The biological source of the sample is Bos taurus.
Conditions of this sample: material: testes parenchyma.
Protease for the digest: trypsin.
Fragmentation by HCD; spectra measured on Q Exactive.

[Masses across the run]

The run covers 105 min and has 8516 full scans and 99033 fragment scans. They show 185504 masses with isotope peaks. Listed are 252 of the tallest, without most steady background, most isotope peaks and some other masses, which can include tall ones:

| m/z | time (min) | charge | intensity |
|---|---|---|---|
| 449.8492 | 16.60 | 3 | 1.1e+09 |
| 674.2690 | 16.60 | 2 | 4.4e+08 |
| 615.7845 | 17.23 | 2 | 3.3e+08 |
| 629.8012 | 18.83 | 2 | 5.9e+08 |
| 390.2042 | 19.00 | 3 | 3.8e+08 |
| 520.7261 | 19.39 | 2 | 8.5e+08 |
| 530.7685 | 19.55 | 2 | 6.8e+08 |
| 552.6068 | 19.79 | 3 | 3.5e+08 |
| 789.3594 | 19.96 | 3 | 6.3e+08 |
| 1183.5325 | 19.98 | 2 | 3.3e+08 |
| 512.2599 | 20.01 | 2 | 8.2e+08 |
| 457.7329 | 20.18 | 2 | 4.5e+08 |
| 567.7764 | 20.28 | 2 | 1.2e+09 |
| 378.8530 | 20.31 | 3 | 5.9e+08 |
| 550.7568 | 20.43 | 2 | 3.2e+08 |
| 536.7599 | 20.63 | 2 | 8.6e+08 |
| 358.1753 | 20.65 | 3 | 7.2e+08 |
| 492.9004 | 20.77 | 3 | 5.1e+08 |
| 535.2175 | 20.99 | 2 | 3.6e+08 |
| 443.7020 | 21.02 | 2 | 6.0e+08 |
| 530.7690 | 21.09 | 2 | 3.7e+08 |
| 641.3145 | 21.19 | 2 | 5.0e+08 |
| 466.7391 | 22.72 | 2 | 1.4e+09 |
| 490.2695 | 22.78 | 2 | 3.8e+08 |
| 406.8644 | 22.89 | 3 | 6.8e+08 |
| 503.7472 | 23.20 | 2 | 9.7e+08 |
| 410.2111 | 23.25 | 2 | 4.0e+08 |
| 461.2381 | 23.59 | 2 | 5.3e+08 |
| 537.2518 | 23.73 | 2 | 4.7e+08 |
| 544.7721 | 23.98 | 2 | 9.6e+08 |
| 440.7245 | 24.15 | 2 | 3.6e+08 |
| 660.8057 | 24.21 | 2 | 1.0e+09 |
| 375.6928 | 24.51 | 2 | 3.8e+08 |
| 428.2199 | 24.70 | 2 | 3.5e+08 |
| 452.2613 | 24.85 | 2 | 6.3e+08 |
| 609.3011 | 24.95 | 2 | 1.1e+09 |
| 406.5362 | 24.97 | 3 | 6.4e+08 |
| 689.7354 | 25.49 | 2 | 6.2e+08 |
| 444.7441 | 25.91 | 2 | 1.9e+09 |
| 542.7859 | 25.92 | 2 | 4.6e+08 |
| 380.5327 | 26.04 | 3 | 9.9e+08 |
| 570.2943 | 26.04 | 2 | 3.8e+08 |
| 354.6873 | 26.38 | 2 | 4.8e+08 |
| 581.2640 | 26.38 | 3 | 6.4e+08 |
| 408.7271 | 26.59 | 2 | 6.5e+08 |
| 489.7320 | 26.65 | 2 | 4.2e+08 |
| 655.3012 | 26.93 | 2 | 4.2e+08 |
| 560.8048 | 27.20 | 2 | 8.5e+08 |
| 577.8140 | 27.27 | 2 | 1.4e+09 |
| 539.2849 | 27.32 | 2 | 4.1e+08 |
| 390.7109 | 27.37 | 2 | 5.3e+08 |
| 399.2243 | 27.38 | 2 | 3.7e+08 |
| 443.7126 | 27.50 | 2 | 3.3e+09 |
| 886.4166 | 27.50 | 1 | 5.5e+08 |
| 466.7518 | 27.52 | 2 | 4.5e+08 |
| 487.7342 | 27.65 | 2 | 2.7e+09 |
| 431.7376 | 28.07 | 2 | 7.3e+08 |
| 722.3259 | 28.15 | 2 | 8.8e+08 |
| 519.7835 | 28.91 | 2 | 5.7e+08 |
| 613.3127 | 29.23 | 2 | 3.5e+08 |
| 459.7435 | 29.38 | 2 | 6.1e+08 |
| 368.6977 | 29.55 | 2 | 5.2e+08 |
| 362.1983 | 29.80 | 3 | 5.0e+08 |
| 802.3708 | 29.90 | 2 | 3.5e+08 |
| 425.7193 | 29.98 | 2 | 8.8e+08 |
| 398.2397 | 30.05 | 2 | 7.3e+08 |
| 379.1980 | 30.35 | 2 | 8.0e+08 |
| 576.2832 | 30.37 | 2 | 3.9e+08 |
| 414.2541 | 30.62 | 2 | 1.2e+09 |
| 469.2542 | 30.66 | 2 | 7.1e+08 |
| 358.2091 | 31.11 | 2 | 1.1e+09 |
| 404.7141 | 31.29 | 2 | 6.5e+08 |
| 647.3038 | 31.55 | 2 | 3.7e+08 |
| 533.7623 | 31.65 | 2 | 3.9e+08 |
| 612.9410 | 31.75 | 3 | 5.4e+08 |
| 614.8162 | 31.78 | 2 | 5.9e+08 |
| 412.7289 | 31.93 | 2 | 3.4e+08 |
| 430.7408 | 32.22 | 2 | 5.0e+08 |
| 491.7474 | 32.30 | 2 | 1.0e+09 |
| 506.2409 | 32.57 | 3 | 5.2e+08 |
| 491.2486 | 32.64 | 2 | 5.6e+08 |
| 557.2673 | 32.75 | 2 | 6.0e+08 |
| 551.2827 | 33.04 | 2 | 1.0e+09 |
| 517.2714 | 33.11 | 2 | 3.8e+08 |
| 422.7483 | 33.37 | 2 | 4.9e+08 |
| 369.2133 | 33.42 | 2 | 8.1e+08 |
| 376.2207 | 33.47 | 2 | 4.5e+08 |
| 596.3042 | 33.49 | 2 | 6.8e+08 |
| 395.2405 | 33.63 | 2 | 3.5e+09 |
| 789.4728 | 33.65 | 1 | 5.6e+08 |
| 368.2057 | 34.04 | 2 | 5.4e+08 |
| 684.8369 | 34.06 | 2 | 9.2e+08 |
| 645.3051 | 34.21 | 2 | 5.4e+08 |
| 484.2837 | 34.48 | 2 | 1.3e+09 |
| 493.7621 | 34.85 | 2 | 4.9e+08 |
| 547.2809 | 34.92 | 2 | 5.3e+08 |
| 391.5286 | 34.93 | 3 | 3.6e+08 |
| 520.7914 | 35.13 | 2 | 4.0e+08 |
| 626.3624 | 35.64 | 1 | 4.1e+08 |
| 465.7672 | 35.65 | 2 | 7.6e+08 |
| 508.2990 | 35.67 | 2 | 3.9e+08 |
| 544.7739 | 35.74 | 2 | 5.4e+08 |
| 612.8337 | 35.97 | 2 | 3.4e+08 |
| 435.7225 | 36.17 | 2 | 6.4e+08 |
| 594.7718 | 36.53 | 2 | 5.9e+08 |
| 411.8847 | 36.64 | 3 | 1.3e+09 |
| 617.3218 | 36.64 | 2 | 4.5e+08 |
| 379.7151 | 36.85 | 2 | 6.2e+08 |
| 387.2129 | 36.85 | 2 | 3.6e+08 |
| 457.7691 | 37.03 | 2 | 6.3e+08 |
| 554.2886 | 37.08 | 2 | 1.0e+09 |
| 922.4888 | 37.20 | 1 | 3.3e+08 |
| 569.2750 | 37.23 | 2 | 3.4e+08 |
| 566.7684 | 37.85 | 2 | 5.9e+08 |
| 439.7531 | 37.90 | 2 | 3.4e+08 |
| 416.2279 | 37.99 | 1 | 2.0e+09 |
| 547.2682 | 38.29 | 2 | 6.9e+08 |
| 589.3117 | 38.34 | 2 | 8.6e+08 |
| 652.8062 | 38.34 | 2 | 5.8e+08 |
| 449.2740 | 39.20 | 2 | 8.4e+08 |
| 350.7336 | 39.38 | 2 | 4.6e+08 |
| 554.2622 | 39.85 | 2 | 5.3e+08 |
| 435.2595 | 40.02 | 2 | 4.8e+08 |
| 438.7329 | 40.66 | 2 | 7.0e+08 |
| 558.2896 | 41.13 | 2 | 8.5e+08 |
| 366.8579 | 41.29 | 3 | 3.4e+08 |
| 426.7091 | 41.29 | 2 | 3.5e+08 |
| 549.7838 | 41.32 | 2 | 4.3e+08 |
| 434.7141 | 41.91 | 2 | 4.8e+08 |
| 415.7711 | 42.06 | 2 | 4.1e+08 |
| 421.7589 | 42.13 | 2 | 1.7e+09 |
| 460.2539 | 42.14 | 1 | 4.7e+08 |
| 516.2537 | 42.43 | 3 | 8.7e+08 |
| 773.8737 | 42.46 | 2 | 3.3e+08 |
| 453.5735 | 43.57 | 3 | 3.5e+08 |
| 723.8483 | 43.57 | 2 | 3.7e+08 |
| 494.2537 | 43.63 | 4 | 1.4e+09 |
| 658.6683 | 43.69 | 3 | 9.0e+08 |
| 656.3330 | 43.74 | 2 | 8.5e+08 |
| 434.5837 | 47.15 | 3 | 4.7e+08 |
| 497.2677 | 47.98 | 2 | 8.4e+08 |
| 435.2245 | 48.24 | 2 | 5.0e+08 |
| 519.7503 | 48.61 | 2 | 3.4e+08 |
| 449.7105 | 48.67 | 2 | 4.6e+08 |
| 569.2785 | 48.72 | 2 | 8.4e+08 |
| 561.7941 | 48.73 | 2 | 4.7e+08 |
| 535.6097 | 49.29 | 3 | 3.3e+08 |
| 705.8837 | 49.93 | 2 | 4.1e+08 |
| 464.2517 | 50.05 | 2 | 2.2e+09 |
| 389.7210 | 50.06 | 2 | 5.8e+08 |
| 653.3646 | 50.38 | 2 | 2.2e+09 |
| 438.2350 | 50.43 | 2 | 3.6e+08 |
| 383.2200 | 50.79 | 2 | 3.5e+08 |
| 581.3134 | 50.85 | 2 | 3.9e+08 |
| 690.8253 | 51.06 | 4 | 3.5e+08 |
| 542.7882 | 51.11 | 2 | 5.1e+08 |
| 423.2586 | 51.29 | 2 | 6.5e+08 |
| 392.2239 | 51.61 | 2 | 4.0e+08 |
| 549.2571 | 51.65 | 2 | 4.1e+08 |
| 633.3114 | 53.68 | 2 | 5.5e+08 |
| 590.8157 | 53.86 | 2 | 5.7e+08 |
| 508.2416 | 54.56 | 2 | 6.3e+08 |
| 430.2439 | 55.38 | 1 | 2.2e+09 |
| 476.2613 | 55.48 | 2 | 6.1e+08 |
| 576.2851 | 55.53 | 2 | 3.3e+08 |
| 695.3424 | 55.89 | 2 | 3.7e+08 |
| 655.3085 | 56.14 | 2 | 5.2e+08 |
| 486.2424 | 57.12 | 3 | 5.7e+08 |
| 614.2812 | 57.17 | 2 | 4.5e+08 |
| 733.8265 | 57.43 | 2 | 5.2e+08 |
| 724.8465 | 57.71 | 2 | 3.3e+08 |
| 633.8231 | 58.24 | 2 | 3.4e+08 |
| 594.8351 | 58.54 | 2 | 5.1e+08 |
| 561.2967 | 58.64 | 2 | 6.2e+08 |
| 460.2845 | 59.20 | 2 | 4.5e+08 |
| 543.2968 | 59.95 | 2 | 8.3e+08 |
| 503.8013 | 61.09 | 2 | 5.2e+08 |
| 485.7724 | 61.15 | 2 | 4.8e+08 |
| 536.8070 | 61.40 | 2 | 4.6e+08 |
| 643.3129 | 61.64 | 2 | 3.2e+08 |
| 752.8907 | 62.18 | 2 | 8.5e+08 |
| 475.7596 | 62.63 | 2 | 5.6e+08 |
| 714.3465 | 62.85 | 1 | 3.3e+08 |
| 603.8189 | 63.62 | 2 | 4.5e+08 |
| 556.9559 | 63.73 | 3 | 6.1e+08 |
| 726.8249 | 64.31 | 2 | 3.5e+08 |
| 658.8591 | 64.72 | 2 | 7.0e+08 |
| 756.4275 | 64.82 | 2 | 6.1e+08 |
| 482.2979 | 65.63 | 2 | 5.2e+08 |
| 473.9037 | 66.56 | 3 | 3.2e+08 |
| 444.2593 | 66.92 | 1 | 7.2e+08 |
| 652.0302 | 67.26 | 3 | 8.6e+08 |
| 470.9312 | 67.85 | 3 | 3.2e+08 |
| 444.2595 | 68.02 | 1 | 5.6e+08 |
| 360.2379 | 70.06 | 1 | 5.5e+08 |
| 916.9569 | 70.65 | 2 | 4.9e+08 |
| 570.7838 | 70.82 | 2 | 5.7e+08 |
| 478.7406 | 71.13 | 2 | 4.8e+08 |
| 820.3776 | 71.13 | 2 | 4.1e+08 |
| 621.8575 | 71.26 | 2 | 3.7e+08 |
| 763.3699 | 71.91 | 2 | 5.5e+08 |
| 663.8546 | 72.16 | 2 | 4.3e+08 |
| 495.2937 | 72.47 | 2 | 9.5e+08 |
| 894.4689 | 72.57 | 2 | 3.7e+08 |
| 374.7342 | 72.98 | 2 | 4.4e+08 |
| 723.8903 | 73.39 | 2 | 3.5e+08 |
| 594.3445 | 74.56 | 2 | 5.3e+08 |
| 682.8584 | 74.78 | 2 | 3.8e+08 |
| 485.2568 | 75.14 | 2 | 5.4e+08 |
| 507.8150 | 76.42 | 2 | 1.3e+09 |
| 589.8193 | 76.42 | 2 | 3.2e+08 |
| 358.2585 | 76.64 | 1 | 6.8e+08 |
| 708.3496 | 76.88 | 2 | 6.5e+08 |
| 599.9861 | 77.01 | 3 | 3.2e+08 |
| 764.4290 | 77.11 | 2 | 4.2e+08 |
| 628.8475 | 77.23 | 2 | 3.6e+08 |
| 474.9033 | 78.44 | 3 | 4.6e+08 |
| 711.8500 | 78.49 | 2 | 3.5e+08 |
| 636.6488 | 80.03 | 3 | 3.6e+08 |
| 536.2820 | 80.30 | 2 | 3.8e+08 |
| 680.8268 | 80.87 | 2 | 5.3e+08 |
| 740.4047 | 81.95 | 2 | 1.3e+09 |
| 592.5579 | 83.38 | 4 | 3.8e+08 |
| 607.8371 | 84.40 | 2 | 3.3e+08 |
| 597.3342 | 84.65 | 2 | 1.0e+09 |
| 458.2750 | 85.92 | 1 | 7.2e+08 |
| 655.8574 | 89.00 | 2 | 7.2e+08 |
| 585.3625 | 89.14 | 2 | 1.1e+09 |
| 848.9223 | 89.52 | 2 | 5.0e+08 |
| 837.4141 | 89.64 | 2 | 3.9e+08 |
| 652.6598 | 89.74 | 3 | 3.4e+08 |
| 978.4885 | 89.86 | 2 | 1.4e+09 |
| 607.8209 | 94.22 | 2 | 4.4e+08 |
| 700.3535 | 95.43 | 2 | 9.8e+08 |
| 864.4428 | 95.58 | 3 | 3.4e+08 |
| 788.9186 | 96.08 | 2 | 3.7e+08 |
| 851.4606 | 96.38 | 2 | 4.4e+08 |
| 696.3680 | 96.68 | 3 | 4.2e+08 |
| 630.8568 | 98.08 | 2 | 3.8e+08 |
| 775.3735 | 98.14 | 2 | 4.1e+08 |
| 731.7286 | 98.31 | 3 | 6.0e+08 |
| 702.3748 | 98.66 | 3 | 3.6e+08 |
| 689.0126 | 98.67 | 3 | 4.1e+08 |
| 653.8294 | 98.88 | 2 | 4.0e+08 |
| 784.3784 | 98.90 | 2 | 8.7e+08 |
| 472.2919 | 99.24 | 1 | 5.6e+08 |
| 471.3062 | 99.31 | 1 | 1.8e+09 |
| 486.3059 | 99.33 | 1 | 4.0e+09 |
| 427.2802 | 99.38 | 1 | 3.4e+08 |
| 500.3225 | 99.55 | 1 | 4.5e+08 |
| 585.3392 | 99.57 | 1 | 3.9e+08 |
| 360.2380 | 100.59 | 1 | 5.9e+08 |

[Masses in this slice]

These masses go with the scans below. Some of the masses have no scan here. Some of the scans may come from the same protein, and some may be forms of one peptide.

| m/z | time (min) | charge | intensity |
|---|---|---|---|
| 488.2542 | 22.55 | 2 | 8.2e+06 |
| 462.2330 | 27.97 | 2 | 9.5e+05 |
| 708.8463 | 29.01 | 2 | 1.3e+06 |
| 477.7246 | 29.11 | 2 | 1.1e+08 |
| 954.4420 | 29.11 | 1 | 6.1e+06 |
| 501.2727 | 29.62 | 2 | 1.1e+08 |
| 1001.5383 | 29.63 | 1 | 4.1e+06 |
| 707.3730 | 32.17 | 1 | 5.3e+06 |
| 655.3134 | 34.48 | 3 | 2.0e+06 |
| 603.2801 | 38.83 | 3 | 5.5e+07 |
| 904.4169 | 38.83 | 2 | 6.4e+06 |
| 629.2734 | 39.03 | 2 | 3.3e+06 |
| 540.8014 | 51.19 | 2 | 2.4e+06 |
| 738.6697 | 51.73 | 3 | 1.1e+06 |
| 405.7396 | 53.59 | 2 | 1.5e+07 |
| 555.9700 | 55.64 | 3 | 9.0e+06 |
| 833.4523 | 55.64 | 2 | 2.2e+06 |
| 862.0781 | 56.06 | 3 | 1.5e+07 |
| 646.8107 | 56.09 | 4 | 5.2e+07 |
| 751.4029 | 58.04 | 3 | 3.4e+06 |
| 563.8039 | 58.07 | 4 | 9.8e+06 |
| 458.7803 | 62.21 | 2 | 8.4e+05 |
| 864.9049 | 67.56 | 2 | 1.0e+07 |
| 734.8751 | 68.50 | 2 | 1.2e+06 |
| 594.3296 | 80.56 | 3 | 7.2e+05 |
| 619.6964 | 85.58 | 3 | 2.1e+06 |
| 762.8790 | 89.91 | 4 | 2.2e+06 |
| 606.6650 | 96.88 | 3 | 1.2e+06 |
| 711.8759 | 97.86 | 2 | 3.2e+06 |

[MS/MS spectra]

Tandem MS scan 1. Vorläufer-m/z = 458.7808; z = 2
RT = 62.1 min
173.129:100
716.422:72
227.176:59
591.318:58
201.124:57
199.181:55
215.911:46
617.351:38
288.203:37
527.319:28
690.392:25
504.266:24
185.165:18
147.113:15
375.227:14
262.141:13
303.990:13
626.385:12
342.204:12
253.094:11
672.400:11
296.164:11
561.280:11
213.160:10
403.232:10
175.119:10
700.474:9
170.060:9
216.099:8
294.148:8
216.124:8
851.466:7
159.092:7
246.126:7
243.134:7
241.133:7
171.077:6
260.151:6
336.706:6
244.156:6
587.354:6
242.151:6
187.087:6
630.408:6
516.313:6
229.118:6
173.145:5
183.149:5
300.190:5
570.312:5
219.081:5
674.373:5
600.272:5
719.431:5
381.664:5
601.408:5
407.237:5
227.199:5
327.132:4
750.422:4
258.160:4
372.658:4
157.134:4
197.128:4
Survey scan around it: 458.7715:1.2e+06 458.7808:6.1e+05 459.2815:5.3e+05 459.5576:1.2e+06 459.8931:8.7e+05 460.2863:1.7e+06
Call: LLVPSLM[Oxidation]K
Reliability: 0.98
Labelled peaks: 147.113 is y1, 199.181 is a2, 227.176 is b2, 294.148 is y2, 296.164 is y5 2+, 407.237 is y3, 527.319 is y5-CH4SO, 591.318 is y5, 626.385 is y6-CH4SO, 690.392 is y6
Looks chimeric with: SLVIELDK/2 at m/z 458.77, with 201.124 is b2, 262.141 is y2, 300.190 is b3, 375.227 is y3, 504.266 is y4, 617.351 is y5, 716.422 is y6

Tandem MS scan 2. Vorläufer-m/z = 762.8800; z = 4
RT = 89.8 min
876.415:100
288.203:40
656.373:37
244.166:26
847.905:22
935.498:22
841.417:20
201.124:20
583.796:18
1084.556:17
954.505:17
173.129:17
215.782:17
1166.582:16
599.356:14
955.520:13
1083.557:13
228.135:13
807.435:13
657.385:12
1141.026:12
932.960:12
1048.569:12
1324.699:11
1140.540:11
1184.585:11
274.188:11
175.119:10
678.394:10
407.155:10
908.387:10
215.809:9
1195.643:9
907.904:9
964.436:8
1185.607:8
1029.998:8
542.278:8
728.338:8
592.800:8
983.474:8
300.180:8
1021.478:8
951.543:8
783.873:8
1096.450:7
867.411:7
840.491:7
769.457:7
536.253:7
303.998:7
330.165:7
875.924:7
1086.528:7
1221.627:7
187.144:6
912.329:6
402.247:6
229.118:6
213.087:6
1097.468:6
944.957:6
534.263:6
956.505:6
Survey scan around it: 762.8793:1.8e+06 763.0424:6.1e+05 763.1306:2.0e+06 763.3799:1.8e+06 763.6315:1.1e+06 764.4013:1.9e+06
Call: VQEYHALLETLGGAEESHEN[Deamidated]AIGPVDLR
Reliability: 0.99
Labelled peaks: 175.119 is y1, 201.124 is internal DL-CO, 228.135 is b2, 229.118 is internal DL, 288.203 is y2, 300.180 is y5 2+, 542.278 is b9 2+, 583.796 is b10-H2O 2+, 592.800 is b10 2+, 599.356 is y5, 656.373 is y6, 728.338 is b6, 769.457 is y7, 783.873 is y14 2+, 840.491 is y8, 841.417 is b7, 847.905 is y16 2+, 867.411 is y17-H2O 2+, 876.415 is y17 2+, 932.960 is y18 2+, 954.505 is b8, 955.520 is y9, 983.474 is y19 2+, 1083.557 is b9, 1084.556 is y10, 1140.540 is b21 2+, 1166.582 is b10-H2O, 1184.585 is b10, 1221.627 is y11

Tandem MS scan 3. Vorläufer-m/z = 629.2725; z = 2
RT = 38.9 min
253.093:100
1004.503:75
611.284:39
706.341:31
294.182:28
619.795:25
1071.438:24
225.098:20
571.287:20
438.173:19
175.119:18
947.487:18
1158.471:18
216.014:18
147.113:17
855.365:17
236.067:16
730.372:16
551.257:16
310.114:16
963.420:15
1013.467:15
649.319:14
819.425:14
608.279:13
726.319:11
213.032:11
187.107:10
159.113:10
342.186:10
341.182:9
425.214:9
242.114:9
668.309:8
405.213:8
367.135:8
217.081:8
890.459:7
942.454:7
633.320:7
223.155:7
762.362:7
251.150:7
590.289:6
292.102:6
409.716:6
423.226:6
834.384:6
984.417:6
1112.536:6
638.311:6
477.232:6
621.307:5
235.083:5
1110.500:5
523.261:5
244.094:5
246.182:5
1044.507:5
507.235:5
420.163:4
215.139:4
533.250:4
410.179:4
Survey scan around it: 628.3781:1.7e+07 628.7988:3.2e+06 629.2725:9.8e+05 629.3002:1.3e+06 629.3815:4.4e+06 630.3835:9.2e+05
Call: VSSEEDWSYR
Reliability: 0.99
Labelled peaks: 159.113 is a2, 175.119 is y1, 187.107 is b2, 425.214 is y3, 726.319 is y5, 855.365 is y6, 984.417 is y7, 1071.438 is y8, 1158.471 is y9

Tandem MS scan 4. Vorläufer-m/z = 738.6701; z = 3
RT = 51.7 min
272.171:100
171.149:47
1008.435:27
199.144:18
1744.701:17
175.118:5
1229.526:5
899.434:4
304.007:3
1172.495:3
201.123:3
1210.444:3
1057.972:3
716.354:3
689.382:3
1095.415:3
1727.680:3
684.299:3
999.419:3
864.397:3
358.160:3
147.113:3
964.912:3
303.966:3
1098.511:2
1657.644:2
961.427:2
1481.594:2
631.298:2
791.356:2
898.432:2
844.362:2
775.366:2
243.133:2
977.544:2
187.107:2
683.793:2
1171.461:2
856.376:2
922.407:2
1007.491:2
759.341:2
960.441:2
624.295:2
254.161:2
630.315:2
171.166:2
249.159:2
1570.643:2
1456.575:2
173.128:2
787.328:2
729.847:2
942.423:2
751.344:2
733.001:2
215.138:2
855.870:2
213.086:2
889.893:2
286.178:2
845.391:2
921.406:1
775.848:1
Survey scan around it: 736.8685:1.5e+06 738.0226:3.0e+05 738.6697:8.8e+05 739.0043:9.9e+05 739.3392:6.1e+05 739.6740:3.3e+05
Call: VVSSNFVDHGPDDESLEDPR
Reliability: 0.99
Labelled peaks: 171.149 is a2, 173.128 is internal SL-CO, 175.118 is y1, 187.107 is internal VS, 199.144 is b2, 201.123 is internal SL, 213.086 is internal PD, 215.138 is internal LE-CO, 243.133 is internal LE, 254.161 is y2-H2O, 272.171 is y2, 286.178 is b3, 358.160 is internal LED, 683.793 is y12 2+, 684.299 is y12 2+ M+1, 716.354 is y6, 733.001 is prec-NH3 3+, 845.391 is y7, 855.870 is y15-NH3 2+, 856.376 is y15-NH3 2+ M+1, 921.406 is y16 2+, 942.423 is y8-H2O, 960.441 is y8, 964.912 is y17 2+, 999.419 is y18-H2O 2+, 1008.435 is y18 2+, 1057.972 is y19 2+, 1172.495 is y10, 1229.526 is y11, 1481.594 is y13

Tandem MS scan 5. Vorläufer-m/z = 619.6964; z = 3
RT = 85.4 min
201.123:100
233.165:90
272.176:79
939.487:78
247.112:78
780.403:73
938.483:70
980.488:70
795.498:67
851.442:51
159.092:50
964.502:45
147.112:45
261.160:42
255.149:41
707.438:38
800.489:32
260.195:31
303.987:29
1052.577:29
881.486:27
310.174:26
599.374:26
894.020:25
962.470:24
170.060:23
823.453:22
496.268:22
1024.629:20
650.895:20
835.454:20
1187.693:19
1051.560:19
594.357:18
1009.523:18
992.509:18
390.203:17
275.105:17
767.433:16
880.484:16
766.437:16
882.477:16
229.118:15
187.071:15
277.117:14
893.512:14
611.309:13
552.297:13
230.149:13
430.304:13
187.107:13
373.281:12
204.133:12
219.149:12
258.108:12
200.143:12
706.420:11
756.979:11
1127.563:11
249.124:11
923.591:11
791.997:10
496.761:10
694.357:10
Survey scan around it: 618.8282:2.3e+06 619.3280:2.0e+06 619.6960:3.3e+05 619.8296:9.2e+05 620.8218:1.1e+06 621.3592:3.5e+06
Call: AGESVLLYTKPVPELLK
Reliability: 0.99
Labelled peaks: 147.112 is y1, 258.108 is b3, 260.195 is y2, 373.281 is y3, 594.357 is y10 2+, 599.374 is y5, 650.895 is y11 2+, 707.438 is y12 2+, 756.979 is y13 2+, 795.498 is y7, 800.489 is y14 2+, 893.512 is y16 2+, 894.020 is y16 2+ M+1, 923.591 is y8, 1024.629 is y9, 1187.693 is y10

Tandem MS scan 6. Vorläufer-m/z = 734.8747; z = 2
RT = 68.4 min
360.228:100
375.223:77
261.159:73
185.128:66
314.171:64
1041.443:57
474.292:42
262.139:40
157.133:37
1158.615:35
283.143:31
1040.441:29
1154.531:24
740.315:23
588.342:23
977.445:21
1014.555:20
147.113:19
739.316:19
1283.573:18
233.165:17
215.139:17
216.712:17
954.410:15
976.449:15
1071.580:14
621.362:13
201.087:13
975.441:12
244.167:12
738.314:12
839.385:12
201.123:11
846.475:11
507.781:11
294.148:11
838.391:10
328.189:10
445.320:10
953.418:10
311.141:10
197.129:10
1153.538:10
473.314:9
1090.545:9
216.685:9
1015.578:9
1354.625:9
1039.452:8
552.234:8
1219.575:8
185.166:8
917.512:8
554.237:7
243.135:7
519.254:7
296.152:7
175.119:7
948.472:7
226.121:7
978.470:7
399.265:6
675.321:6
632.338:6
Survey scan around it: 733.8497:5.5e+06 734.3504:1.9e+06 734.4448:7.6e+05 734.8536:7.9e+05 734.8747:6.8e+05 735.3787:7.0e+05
Call: YFSGPAITLENTR
Reliability: 0.90
Labelled peaks: 175.119 is y1, 283.143 is a2, 311.141 is b2, 507.781 is y9 2+, 519.254 is y4, 632.338 is y5, 846.475 is y7, 917.512 is y8, 1014.555 is y9, 1071.580 is y10, 1158.615 is y11

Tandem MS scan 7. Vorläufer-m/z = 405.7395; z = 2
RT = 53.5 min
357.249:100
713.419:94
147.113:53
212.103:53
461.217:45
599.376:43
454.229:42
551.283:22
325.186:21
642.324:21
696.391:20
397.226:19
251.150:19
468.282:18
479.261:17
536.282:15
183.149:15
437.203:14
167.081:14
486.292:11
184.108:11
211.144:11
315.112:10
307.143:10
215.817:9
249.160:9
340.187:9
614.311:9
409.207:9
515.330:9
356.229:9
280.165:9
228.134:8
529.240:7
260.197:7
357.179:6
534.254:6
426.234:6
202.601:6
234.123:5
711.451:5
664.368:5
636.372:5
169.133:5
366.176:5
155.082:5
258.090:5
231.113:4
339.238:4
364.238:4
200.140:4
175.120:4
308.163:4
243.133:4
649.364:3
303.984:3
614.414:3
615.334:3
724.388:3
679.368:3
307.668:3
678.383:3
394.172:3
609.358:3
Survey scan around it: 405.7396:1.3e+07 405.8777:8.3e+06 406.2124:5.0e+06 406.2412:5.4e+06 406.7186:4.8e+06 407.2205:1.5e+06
Call: unknown

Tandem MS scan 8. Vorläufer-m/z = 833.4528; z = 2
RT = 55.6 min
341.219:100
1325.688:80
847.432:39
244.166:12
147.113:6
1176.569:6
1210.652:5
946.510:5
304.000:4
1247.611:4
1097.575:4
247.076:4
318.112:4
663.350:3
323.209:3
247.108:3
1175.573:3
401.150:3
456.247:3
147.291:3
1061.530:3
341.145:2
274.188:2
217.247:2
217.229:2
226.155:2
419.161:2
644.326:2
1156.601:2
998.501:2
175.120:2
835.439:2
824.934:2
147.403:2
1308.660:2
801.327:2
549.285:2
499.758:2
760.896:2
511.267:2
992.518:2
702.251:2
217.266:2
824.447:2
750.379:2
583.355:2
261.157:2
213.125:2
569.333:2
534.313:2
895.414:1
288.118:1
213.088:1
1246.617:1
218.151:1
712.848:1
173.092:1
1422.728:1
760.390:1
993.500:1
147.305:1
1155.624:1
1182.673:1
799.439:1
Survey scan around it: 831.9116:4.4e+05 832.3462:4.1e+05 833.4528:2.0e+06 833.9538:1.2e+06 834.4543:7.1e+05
Call: GPAREPQVYVLDPPK
Reliability: 0.99
Labelled peaks: 147.113 is y1, 213.088 is internal DP, 226.155 is y2-H2O, 244.166 is y2, 323.209 is y3-H2O, 341.219 is y3, 456.247 is y4, 499.758 is b9 2+, 511.267 is b5, 549.285 is b10 2+, 569.333 is y5, 663.350 is b12 2+, 760.390 is b14 2+, 760.896 is b14 2+ M+1, 824.447 is prec-H2O 2+, 824.934 is prec-NH3 2+, 835.439 is b8, 998.501 is b9, 1097.575 is b10, 1155.624 is y10, 1210.652 is b11, 1308.660 is b12-NH3, 1325.688 is b12, 1422.728 is b13

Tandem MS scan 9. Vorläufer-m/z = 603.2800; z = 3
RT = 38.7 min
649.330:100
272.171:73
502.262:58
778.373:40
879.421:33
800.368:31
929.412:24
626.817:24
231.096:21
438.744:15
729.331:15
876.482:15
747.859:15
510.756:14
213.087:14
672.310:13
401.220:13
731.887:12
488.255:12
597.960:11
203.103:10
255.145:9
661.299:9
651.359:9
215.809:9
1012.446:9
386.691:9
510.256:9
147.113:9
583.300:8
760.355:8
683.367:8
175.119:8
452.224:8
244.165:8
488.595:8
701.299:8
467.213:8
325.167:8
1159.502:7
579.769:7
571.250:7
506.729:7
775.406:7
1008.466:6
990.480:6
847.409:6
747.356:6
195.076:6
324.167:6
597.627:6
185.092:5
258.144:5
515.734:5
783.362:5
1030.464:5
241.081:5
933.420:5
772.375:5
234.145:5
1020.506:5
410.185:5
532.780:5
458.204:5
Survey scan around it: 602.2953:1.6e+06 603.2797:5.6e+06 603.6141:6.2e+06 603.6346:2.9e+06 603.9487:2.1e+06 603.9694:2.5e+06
Call: VSHQGYGAETEFTEPR
Reliability: 0.99
Labelled peaks: 175.119 is y1, 203.103 is internal ET-CO, 213.087 is internal ET-H2O, 231.096 is internal ET, 255.145 is y2-NH3, 272.171 is y2, 324.167 is b3, 325.167 is y5 2+, 452.224 is b4, 502.262 is y4, 506.729 is b10-H2O 2+, 515.734 is b10 2+, 571.250 is b11-H2O 2+, 649.330 is y5, 672.310 is b6, 729.331 is b7, 772.375 is a8, 778.373 is y6, 800.368 is b8, 879.421 is y7, 929.412 is b9, 1008.466 is y8, 1012.446 is b10-H2O, 1030.464 is b10, 1159.502 is b11

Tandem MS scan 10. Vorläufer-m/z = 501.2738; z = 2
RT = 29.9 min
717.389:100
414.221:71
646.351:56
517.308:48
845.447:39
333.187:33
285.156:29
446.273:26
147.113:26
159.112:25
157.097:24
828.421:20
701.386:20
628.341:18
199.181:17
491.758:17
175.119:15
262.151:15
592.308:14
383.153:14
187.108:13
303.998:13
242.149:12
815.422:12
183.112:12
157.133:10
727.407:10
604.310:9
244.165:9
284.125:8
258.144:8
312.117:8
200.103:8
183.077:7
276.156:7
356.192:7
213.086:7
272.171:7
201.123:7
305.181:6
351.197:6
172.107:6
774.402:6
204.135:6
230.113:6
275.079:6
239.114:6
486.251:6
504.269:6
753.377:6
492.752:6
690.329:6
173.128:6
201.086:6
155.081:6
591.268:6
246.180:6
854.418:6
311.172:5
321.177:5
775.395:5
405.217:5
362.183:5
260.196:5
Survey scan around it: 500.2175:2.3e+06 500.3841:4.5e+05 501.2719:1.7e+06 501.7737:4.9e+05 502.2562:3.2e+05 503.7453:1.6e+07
Call: GVQAEALASR
Reliability: 0.99
Labelled peaks: 157.097 is b2, 172.107 is internal QA-CO, 175.119 is y1, 183.077 is internal AE-H2O, 200.103 is internal QA, 201.086 is internal AE, 262.151 is y2, 285.156 is b3, 333.187 is y3, 356.192 is b4, 414.221 is y8-H2O 2+, 446.273 is y4, 517.308 is y5, 628.341 is y6-H2O, 646.351 is y6, 717.389 is y7, 828.421 is y8-NH3, 845.447 is y8

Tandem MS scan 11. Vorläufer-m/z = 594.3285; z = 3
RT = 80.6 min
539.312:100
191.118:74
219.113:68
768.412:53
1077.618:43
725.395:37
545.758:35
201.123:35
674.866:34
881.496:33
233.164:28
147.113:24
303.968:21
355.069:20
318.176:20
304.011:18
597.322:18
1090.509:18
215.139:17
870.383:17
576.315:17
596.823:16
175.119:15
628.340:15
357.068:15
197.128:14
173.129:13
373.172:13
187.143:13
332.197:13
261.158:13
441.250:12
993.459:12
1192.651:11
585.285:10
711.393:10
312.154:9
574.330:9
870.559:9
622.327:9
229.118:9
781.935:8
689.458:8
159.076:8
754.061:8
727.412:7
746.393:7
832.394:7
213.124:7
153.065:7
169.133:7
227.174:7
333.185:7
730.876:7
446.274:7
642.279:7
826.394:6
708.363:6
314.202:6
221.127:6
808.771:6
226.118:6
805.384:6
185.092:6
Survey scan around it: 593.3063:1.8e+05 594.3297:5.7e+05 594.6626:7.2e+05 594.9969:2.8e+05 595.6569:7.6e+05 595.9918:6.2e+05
Call: AFLTGVDPVLGHQLSAR
Reliability: 0.99
Labelled peaks: 159.076 is internal TG, 169.133 is internal PV-CO, 173.129 is internal LS-CO, 175.119 is y1, 187.143 is internal LT-CO, 191.118 is a2, 197.128 is internal PV, 201.123 is internal LS, 215.139 is internal LT, 219.113 is b2, 233.164 is internal FL-CO, 261.158 is internal FL, 312.154 is internal VDP, 332.197 is b3, 333.185 is y3, 373.172 is internal TGVD, 441.250 is y8 2+, 446.274 is y4, 539.312 is y10 2+, 574.330 is y5, 596.823 is y11 2+, 597.322 is y11 2+ M+1, 674.866 is y13 2+, 711.393 is y6, 725.395 is y14 2+, 768.412 is y7, 781.935 is y15 2+, 881.496 is y8, 1077.618 is y10, 1192.651 is y11

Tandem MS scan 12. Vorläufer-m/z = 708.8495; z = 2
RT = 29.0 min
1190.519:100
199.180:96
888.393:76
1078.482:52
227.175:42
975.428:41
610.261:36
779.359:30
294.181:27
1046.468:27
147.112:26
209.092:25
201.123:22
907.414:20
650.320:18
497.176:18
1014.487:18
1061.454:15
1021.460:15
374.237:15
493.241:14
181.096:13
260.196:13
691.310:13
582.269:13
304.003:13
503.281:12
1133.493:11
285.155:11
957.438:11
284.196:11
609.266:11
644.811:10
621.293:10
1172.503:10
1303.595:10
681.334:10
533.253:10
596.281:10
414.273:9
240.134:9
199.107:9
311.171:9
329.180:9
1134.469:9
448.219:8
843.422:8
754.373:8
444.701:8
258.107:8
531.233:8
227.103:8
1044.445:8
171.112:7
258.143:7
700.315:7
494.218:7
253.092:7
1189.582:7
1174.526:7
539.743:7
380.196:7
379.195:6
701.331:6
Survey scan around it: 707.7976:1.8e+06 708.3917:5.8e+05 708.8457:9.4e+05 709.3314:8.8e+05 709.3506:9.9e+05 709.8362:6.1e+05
Call: ILGSASPEEEQEK
Reliability: 0.99
Labelled peaks: 147.112 is y1, 171.112 is internal LG, 199.107 is internal PE-CO, 199.180 is a2, 209.092 is internal PE-H2O, 227.103 is internal PE, 227.175 is b2, 258.107 is internal EQ, 258.143 is y2-H2O, 284.196 is b3, 329.180 is internal LGSA, 444.701 is y7 2+, 533.253 is y4, 888.393 is y7, 975.428 is y8, 1046.468 is y9, 1133.493 is y10, 1172.503 is y11-H2O, 1190.519 is y11, 1303.595 is y12

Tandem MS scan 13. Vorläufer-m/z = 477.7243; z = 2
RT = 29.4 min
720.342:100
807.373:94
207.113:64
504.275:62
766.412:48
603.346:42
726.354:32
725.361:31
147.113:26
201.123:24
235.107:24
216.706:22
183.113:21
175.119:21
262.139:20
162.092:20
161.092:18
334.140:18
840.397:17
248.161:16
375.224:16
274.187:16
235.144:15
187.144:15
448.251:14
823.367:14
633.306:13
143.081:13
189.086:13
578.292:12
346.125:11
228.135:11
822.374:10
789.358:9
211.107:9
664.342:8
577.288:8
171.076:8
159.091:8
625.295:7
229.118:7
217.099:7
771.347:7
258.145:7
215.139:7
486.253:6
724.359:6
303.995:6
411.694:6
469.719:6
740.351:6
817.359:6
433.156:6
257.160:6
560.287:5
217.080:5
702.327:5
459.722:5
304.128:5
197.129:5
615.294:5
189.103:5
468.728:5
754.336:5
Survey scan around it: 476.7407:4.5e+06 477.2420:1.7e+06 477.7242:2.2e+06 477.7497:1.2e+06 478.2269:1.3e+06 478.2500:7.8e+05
Call: FSSEELDK
Reliability: 0.99
Labelled peaks: 147.113 is y1, 189.086 is internal SE-CO, 201.123 is internal LD-CO, 207.113 is a2, 217.080 is internal SE, 217.099 is b2-H2O, 229.118 is internal LD, 235.107 is b2, 262.139 is y2, 304.128 is b3-H2O, 346.125 is internal SEE, 375.224 is y3, 433.156 is internal SSEE, 486.253 is y4-H2O, 615.294 is y5-H2O, 633.306 is y5, 702.327 is y6-H2O, 720.342 is y6, 789.358 is y7-H2O, 807.373 is y7

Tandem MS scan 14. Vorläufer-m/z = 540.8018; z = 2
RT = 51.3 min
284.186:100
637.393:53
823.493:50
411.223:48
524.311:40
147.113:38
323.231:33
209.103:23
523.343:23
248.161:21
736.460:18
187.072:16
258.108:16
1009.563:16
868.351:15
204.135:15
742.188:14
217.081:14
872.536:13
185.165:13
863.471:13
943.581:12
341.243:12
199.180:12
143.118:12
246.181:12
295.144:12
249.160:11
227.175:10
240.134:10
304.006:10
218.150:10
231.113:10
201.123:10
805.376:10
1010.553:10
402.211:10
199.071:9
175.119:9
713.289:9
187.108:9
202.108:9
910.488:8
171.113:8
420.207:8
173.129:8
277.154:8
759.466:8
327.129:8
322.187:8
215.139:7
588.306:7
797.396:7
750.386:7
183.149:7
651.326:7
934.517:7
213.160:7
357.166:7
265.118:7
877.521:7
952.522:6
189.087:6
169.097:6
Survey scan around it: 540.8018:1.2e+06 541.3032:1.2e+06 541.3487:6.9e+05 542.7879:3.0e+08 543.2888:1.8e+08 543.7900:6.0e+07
Relative to scan 5, this peptide measures about 776.48 Da lighter. Recurring here: scan 5's b3 and y1. Moved by the same mass: scan 5's y10 to 411.223 (y3 here).
Call: AGESVLLYTK
Reliability: 0.99
Labelled peaks: 147.113 is y1, 248.161 is y2, 258.108 is b3, 327.129 is b4-H2O, 411.223 is y3, 524.311 is y4, 637.393 is y5, 736.460 is y6, 823.493 is y7, 934.517 is y8-H2O, 1009.563 is y9

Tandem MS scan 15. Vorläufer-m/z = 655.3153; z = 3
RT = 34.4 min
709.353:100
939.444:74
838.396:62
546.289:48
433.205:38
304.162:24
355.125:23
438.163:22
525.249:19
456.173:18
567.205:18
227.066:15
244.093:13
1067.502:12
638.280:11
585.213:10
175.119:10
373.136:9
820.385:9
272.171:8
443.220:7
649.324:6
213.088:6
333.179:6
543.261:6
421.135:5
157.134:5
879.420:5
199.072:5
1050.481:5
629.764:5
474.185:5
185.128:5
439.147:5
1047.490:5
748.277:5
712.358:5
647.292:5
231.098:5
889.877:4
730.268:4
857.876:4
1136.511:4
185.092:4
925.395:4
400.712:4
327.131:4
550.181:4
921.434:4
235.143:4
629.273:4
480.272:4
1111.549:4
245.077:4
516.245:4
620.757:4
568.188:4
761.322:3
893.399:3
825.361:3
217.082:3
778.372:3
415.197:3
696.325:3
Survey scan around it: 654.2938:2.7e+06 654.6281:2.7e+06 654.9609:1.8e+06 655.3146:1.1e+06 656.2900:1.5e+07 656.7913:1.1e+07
Compared with scan 9, this peptide measures about 156.11 Da heavier. Shared peaks include that scan's y1, y2, y5, y6 and y7. Moved by the same mass: scan 9's b3 to 480.272 (b4 here).
Call: RVSHQGYGAETEFTEPR
Reliability: 0.99
Labelled peaks: 175.119 is y1, 272.171 is y2, 333.179 is b6 2+, 443.220 is b8 2+, 480.272 is b4, 543.261 is b10 2+, 649.324 is y5, 778.372 is y6, 879.420 is y7, 939.444 is b9-NH3, 1067.502 is b10-H2O, 1136.511 is y10
Looks chimeric with: EDQTEYLEER/2 at m/z 656.29, with 245.077 is b2, 304.162 is y2, 373.136 is b3, 433.205 is y3, 474.185 is b4, 546.289 is y4, 709.353 is y5, 838.396 is y6

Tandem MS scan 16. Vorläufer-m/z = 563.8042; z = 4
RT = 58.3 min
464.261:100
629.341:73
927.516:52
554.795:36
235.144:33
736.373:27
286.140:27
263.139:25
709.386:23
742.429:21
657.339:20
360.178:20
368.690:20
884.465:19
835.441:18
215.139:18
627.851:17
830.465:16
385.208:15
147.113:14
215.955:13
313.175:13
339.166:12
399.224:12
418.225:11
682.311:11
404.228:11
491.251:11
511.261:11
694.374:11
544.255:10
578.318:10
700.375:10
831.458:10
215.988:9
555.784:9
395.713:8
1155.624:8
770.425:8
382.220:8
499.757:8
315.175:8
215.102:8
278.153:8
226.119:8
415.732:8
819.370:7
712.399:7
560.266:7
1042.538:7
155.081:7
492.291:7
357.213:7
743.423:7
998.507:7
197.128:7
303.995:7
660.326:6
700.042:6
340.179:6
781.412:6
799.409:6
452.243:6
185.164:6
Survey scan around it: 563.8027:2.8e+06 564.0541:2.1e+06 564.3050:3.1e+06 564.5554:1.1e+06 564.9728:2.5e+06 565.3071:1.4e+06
Relative to scan 8, the neutral mass is about 586.30 Da heavier. Recurring here: that scan's b5, b8, b9, b9 2+ and y1. Shifted by that mass: that scan's y2 to 830.465 (y7 here), y3 to 927.516 (y8 here), y4 to 1042.538 (y9 here), y5 to 1155.624 (y10 here).
Call: GPAREPQVYVLDPPKEELSK
Reliability: 0.99
Labelled peaks: 147.113 is y1, 155.081 is b2, 226.119 is b3, 235.144 is internal VY-CO, 263.139 is internal VY, 360.178 is b7-NH3 2+, 368.690 is b7 2+, 382.220 is b4, 415.732 is y7 2+, 418.225 is b8 2+, 464.261 is y8 2+, 491.251 is internal YVLD, 499.757 is b9 2+, 511.261 is b5, 578.318 is y10 2+, 627.851 is y11 2+, 694.374 is internal PPKEEL, 700.042 is y18 3+, 700.375 is y12-H2O 2+, 709.386 is y12 2+, 736.373 is b7, 830.465 is y7, 835.441 is b8, 927.516 is y8, 998.507 is b9, 1042.538 is y9, 1155.624 is y10
Looks chimeric with: VDAVIPPYPR/2 at m/z 563.82, with 215.102 is b2, 286.140 is b3, 385.208 is b4, 629.341 is y5, 742.429 is y6

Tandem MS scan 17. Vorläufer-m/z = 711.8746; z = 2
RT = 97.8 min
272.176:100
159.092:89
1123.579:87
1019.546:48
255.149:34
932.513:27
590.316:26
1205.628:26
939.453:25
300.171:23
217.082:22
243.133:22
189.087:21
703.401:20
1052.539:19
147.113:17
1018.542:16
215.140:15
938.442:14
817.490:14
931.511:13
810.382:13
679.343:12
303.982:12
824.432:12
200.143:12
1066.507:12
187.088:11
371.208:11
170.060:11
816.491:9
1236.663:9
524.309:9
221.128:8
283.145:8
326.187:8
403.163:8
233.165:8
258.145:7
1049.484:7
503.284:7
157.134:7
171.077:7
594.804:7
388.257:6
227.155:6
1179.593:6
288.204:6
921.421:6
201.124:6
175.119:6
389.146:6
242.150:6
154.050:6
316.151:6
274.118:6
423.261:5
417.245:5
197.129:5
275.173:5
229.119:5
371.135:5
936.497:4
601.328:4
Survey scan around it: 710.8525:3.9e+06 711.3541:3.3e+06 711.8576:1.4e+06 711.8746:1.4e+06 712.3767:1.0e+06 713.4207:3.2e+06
Call: WIALDNWTYIK
Reliability: 0.99
Labelled peaks: 147.113 is y1, 159.092 is imm. W, 201.124 is internal LD-CO, 229.119 is internal LD, 272.176 is a2, 300.171 is b2, 371.208 is b3, 423.261 is y3, 524.309 is y4, 824.432 is y6, 939.453 is y7, 1052.539 is y8, 1123.579 is y9, 1236.663 is y10
Looks chimeric with: SEWSDLLSDLQK/2 at m/z 710.85, with 217.082 is b2, 275.173 is y2, 388.257 is y3, 403.163 is b3, 503.284 is y4, 590.316 is y5, 703.401 is y6, 931.511 is y8, 1018.542 is y9

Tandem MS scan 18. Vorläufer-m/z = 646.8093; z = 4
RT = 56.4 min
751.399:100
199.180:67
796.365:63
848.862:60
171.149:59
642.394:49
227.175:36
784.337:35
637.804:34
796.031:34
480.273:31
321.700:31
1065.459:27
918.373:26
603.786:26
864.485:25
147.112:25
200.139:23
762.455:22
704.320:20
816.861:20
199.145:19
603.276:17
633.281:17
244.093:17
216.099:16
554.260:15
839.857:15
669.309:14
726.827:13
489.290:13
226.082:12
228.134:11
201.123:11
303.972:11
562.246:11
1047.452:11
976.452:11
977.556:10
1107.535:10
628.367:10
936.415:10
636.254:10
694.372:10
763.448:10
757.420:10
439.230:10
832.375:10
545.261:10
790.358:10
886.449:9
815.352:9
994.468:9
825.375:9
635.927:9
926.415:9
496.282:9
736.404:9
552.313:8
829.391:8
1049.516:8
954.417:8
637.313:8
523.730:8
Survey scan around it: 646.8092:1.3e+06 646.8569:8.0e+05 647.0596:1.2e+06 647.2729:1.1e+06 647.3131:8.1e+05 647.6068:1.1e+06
Call: VVSSNFVDHGPDDESLEDPRLEK
Reliability: 0.90
Labelled peaks: 147.112 is y1, 171.149 is a2, 199.145 is b2, 321.700 is y5 2+, 642.394 is y5, 757.420 is y6, 784.337 is b15-H2O 2+, 796.031 is y21 3+, 796.365 is y21 3+ M+1, 926.415 is y16 2+

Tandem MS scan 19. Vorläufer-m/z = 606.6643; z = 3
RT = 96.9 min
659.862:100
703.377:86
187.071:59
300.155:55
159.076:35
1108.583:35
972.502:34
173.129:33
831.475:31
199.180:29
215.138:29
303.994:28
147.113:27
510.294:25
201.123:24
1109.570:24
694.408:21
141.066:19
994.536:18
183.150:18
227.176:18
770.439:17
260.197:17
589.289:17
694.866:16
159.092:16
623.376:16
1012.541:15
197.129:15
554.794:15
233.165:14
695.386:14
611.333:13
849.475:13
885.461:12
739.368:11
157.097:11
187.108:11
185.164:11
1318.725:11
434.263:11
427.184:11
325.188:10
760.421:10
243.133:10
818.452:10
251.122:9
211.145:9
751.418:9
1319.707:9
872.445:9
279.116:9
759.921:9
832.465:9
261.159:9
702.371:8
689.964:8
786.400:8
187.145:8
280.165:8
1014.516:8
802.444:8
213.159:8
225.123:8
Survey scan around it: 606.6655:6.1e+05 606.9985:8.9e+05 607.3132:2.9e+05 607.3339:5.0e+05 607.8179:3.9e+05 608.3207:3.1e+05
Call: GELLSPINYHFLSSLK
Reliability: 0.99
Labelled peaks: 147.113 is y1, 159.076 is a2, 173.129 is internal LS-CO, 183.150 is internal PI-CO, 187.071 is b2, 199.180 is internal LL-CO, 201.123 is internal LS, 211.145 is internal PI, 215.138 is internal EL-CO, 225.123 is internal EL-H2O, 227.176 is internal LL, 233.165 is internal FL-CO, 243.133 is internal EL, 260.197 is y2, 261.159 is internal FL, 300.155 is b3, 325.188 is internal PIN, 434.263 is y4, 554.794 is y9 2+, 611.333 is y10 2+, 659.862 is y11 2+, 694.408 is y6, 694.866 is y12-NH3 2+, 703.377 is y12 2+, 759.921 is y13 2+, 760.421 is y13 2+ M+1, 831.475 is y7, 994.536 is y8, 1108.583 is y9, 1318.725 is y11

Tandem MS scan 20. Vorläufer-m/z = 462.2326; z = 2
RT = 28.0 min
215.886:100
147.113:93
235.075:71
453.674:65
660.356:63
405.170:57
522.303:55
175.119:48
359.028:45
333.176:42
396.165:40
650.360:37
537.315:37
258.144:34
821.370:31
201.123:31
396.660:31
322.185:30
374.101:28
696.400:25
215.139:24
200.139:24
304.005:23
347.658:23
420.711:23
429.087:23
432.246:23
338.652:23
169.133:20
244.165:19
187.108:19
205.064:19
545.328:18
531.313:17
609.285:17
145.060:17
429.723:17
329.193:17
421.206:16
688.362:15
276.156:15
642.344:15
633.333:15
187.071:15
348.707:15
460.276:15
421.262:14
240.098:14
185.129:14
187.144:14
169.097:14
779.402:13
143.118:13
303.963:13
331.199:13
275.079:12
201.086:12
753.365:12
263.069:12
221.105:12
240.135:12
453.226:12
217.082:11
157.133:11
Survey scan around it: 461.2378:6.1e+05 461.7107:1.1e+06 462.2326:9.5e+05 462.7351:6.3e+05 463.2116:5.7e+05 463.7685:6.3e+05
Call: SGEQTVFR
Reliability: 0.90
Labelled peaks: 145.060 is b2, 175.119 is y1, 322.185 is y2, 421.262 is y3, 453.226 is prec-H2O 2+, 522.303 is y4, 633.333 is y5-NH3, 650.360 is y5, 779.402 is y6

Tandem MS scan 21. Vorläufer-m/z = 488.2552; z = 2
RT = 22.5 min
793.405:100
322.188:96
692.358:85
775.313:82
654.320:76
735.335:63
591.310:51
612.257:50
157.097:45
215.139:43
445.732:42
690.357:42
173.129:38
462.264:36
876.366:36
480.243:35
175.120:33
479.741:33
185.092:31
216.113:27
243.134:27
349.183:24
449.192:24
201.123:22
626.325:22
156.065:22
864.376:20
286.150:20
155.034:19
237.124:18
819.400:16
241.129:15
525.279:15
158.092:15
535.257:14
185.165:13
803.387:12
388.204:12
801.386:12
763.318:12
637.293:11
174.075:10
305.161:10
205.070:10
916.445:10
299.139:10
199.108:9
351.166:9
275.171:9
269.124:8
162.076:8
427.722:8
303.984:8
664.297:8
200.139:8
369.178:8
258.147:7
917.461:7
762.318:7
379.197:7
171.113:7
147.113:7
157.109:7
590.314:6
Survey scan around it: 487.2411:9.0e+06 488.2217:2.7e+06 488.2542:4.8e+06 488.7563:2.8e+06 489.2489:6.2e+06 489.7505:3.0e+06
Call: REPAAEFR
Reliability: 0.99
Labelled peaks: 157.109 is y1-H2O, 158.092 is y1-NH3, 175.120 is y1, 269.124 is b2-NH3, 286.150 is b2, 305.161 is y2-NH3, 322.188 is y2, 369.178 is internal EPAA, 479.741 is prec-NH3 2+, 480.243 is prec-NH3 2+ M+1, 525.279 is b5, 626.325 is a6, 637.293 is b6-NH3, 654.320 is b6, 690.357 is y6, 801.386 is b7, 819.400 is y7
Looks chimeric with: LEAEMEQK/2 at m/z 489.23, with 147.113 is y1, 243.134 is b2, 275.171 is y2, 535.257 is y4, 664.297 is y5, 735.335 is y6, 864.376 is y7

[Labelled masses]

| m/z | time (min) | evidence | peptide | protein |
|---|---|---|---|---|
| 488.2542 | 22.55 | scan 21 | REPAAEFR | LRPAP1 |
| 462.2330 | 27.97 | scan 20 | SGEQTVFR | TOP3B |
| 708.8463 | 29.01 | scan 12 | ILGSASPEEEQEK | SZRD1 |
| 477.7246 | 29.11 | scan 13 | FSSEELDK | LRPAP1 |
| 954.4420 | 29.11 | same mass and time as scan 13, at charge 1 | FSSEELDK | LRPAP1 |
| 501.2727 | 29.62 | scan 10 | GVQAEALASR | LRPAP1 |
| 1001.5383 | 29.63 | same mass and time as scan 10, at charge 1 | GVQAEALASR | LRPAP1 |
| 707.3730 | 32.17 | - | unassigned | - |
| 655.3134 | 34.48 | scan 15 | RVSHQGYGAETEFTEPR | LRPAP1 |
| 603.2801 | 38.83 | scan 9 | VSHQGYGAETEFTEPR | LRPAP1 |
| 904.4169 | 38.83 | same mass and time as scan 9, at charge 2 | VSHQGYGAETEFTEPR | LRPAP1 |
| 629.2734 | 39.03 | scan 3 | VSSEEDWSYR | MANBA |
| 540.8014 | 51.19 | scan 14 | AGESVLLYTK | MANBA |
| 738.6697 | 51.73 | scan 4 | VVSSNFVDHGPDDESLEDPR | LRPAP1 |
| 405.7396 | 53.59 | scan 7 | unassigned | - |
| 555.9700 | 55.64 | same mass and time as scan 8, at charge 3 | GPAREPQVYVLDPPK | Ig-like domain-containing protein (A0AAA9T0J6) |
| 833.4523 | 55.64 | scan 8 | GPAREPQVYVLDPPK | Ig-like domain-containing protein (A0AAA9T0J6) |
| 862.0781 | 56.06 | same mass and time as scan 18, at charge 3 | VVSSNFVDHGPDDESLEDPRLEK | LRPAP1 |
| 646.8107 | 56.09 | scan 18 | VVSSNFVDHGPDDESLEDPRLEK | LRPAP1 |
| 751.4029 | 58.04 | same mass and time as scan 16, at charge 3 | GPAREPQVYVLDPPKEELSK | Ig-like domain-containing protein (A0AAA9T0J6) |
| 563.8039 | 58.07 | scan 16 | GPAREPQVYVLDPPKEELSK | Ig-like domain-containing protein (A0AAA9T0J6) |
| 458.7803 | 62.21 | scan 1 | LLVPSLM[Oxidation]K | UBE4B |
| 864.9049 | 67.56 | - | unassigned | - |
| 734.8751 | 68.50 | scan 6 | YFSGPAITLENTR | UBE4B |
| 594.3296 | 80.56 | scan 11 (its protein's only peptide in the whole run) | AFLTGVDPVLGHQLSAR | INTS5 (rests on one peptide) |
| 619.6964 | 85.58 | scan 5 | AGESVLLYTKPVPELLK | MANBA |
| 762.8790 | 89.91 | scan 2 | VQEYHALLETLGGAEESHEN[Deamidated]AIGPVDLR | LRPAP1 |
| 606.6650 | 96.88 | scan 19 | GELLSPINYHFLSSLK | MANBA |
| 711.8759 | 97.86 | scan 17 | WIALDNWTYIK | MANBA |

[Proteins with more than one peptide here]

- Scans 1 and 6: 2 peptides of Ubiquitin conjugation factor E4 (UBE4B, A6QNS2). These scans cover residues 671-683 and 1025-1032 of its 1362 residues.
- Scans 2, 4, 9, 10, 13, 15, 18 and 21: 8 peptides of LDL receptor related protein associated protein 1 (LRPAP1, A0A3Q1MD85). These scans cover residues 52-59, 136-158, 174-181, 193-230 and 250-266 of its 367 residues.
- Scans 3, 5, 14, 17 and 19: 5 peptides of Beta-mannosidase (MANBA, Q29444). These scans cover residues 72-82, 569-578, 743-759 and 779-794 of its 879 residues.
- Scans 8 and 16: 2 peptides of Ig-like domain-containing protein (A0AAA9T0J6). These scans cover residues 186-205 of its 364 residues.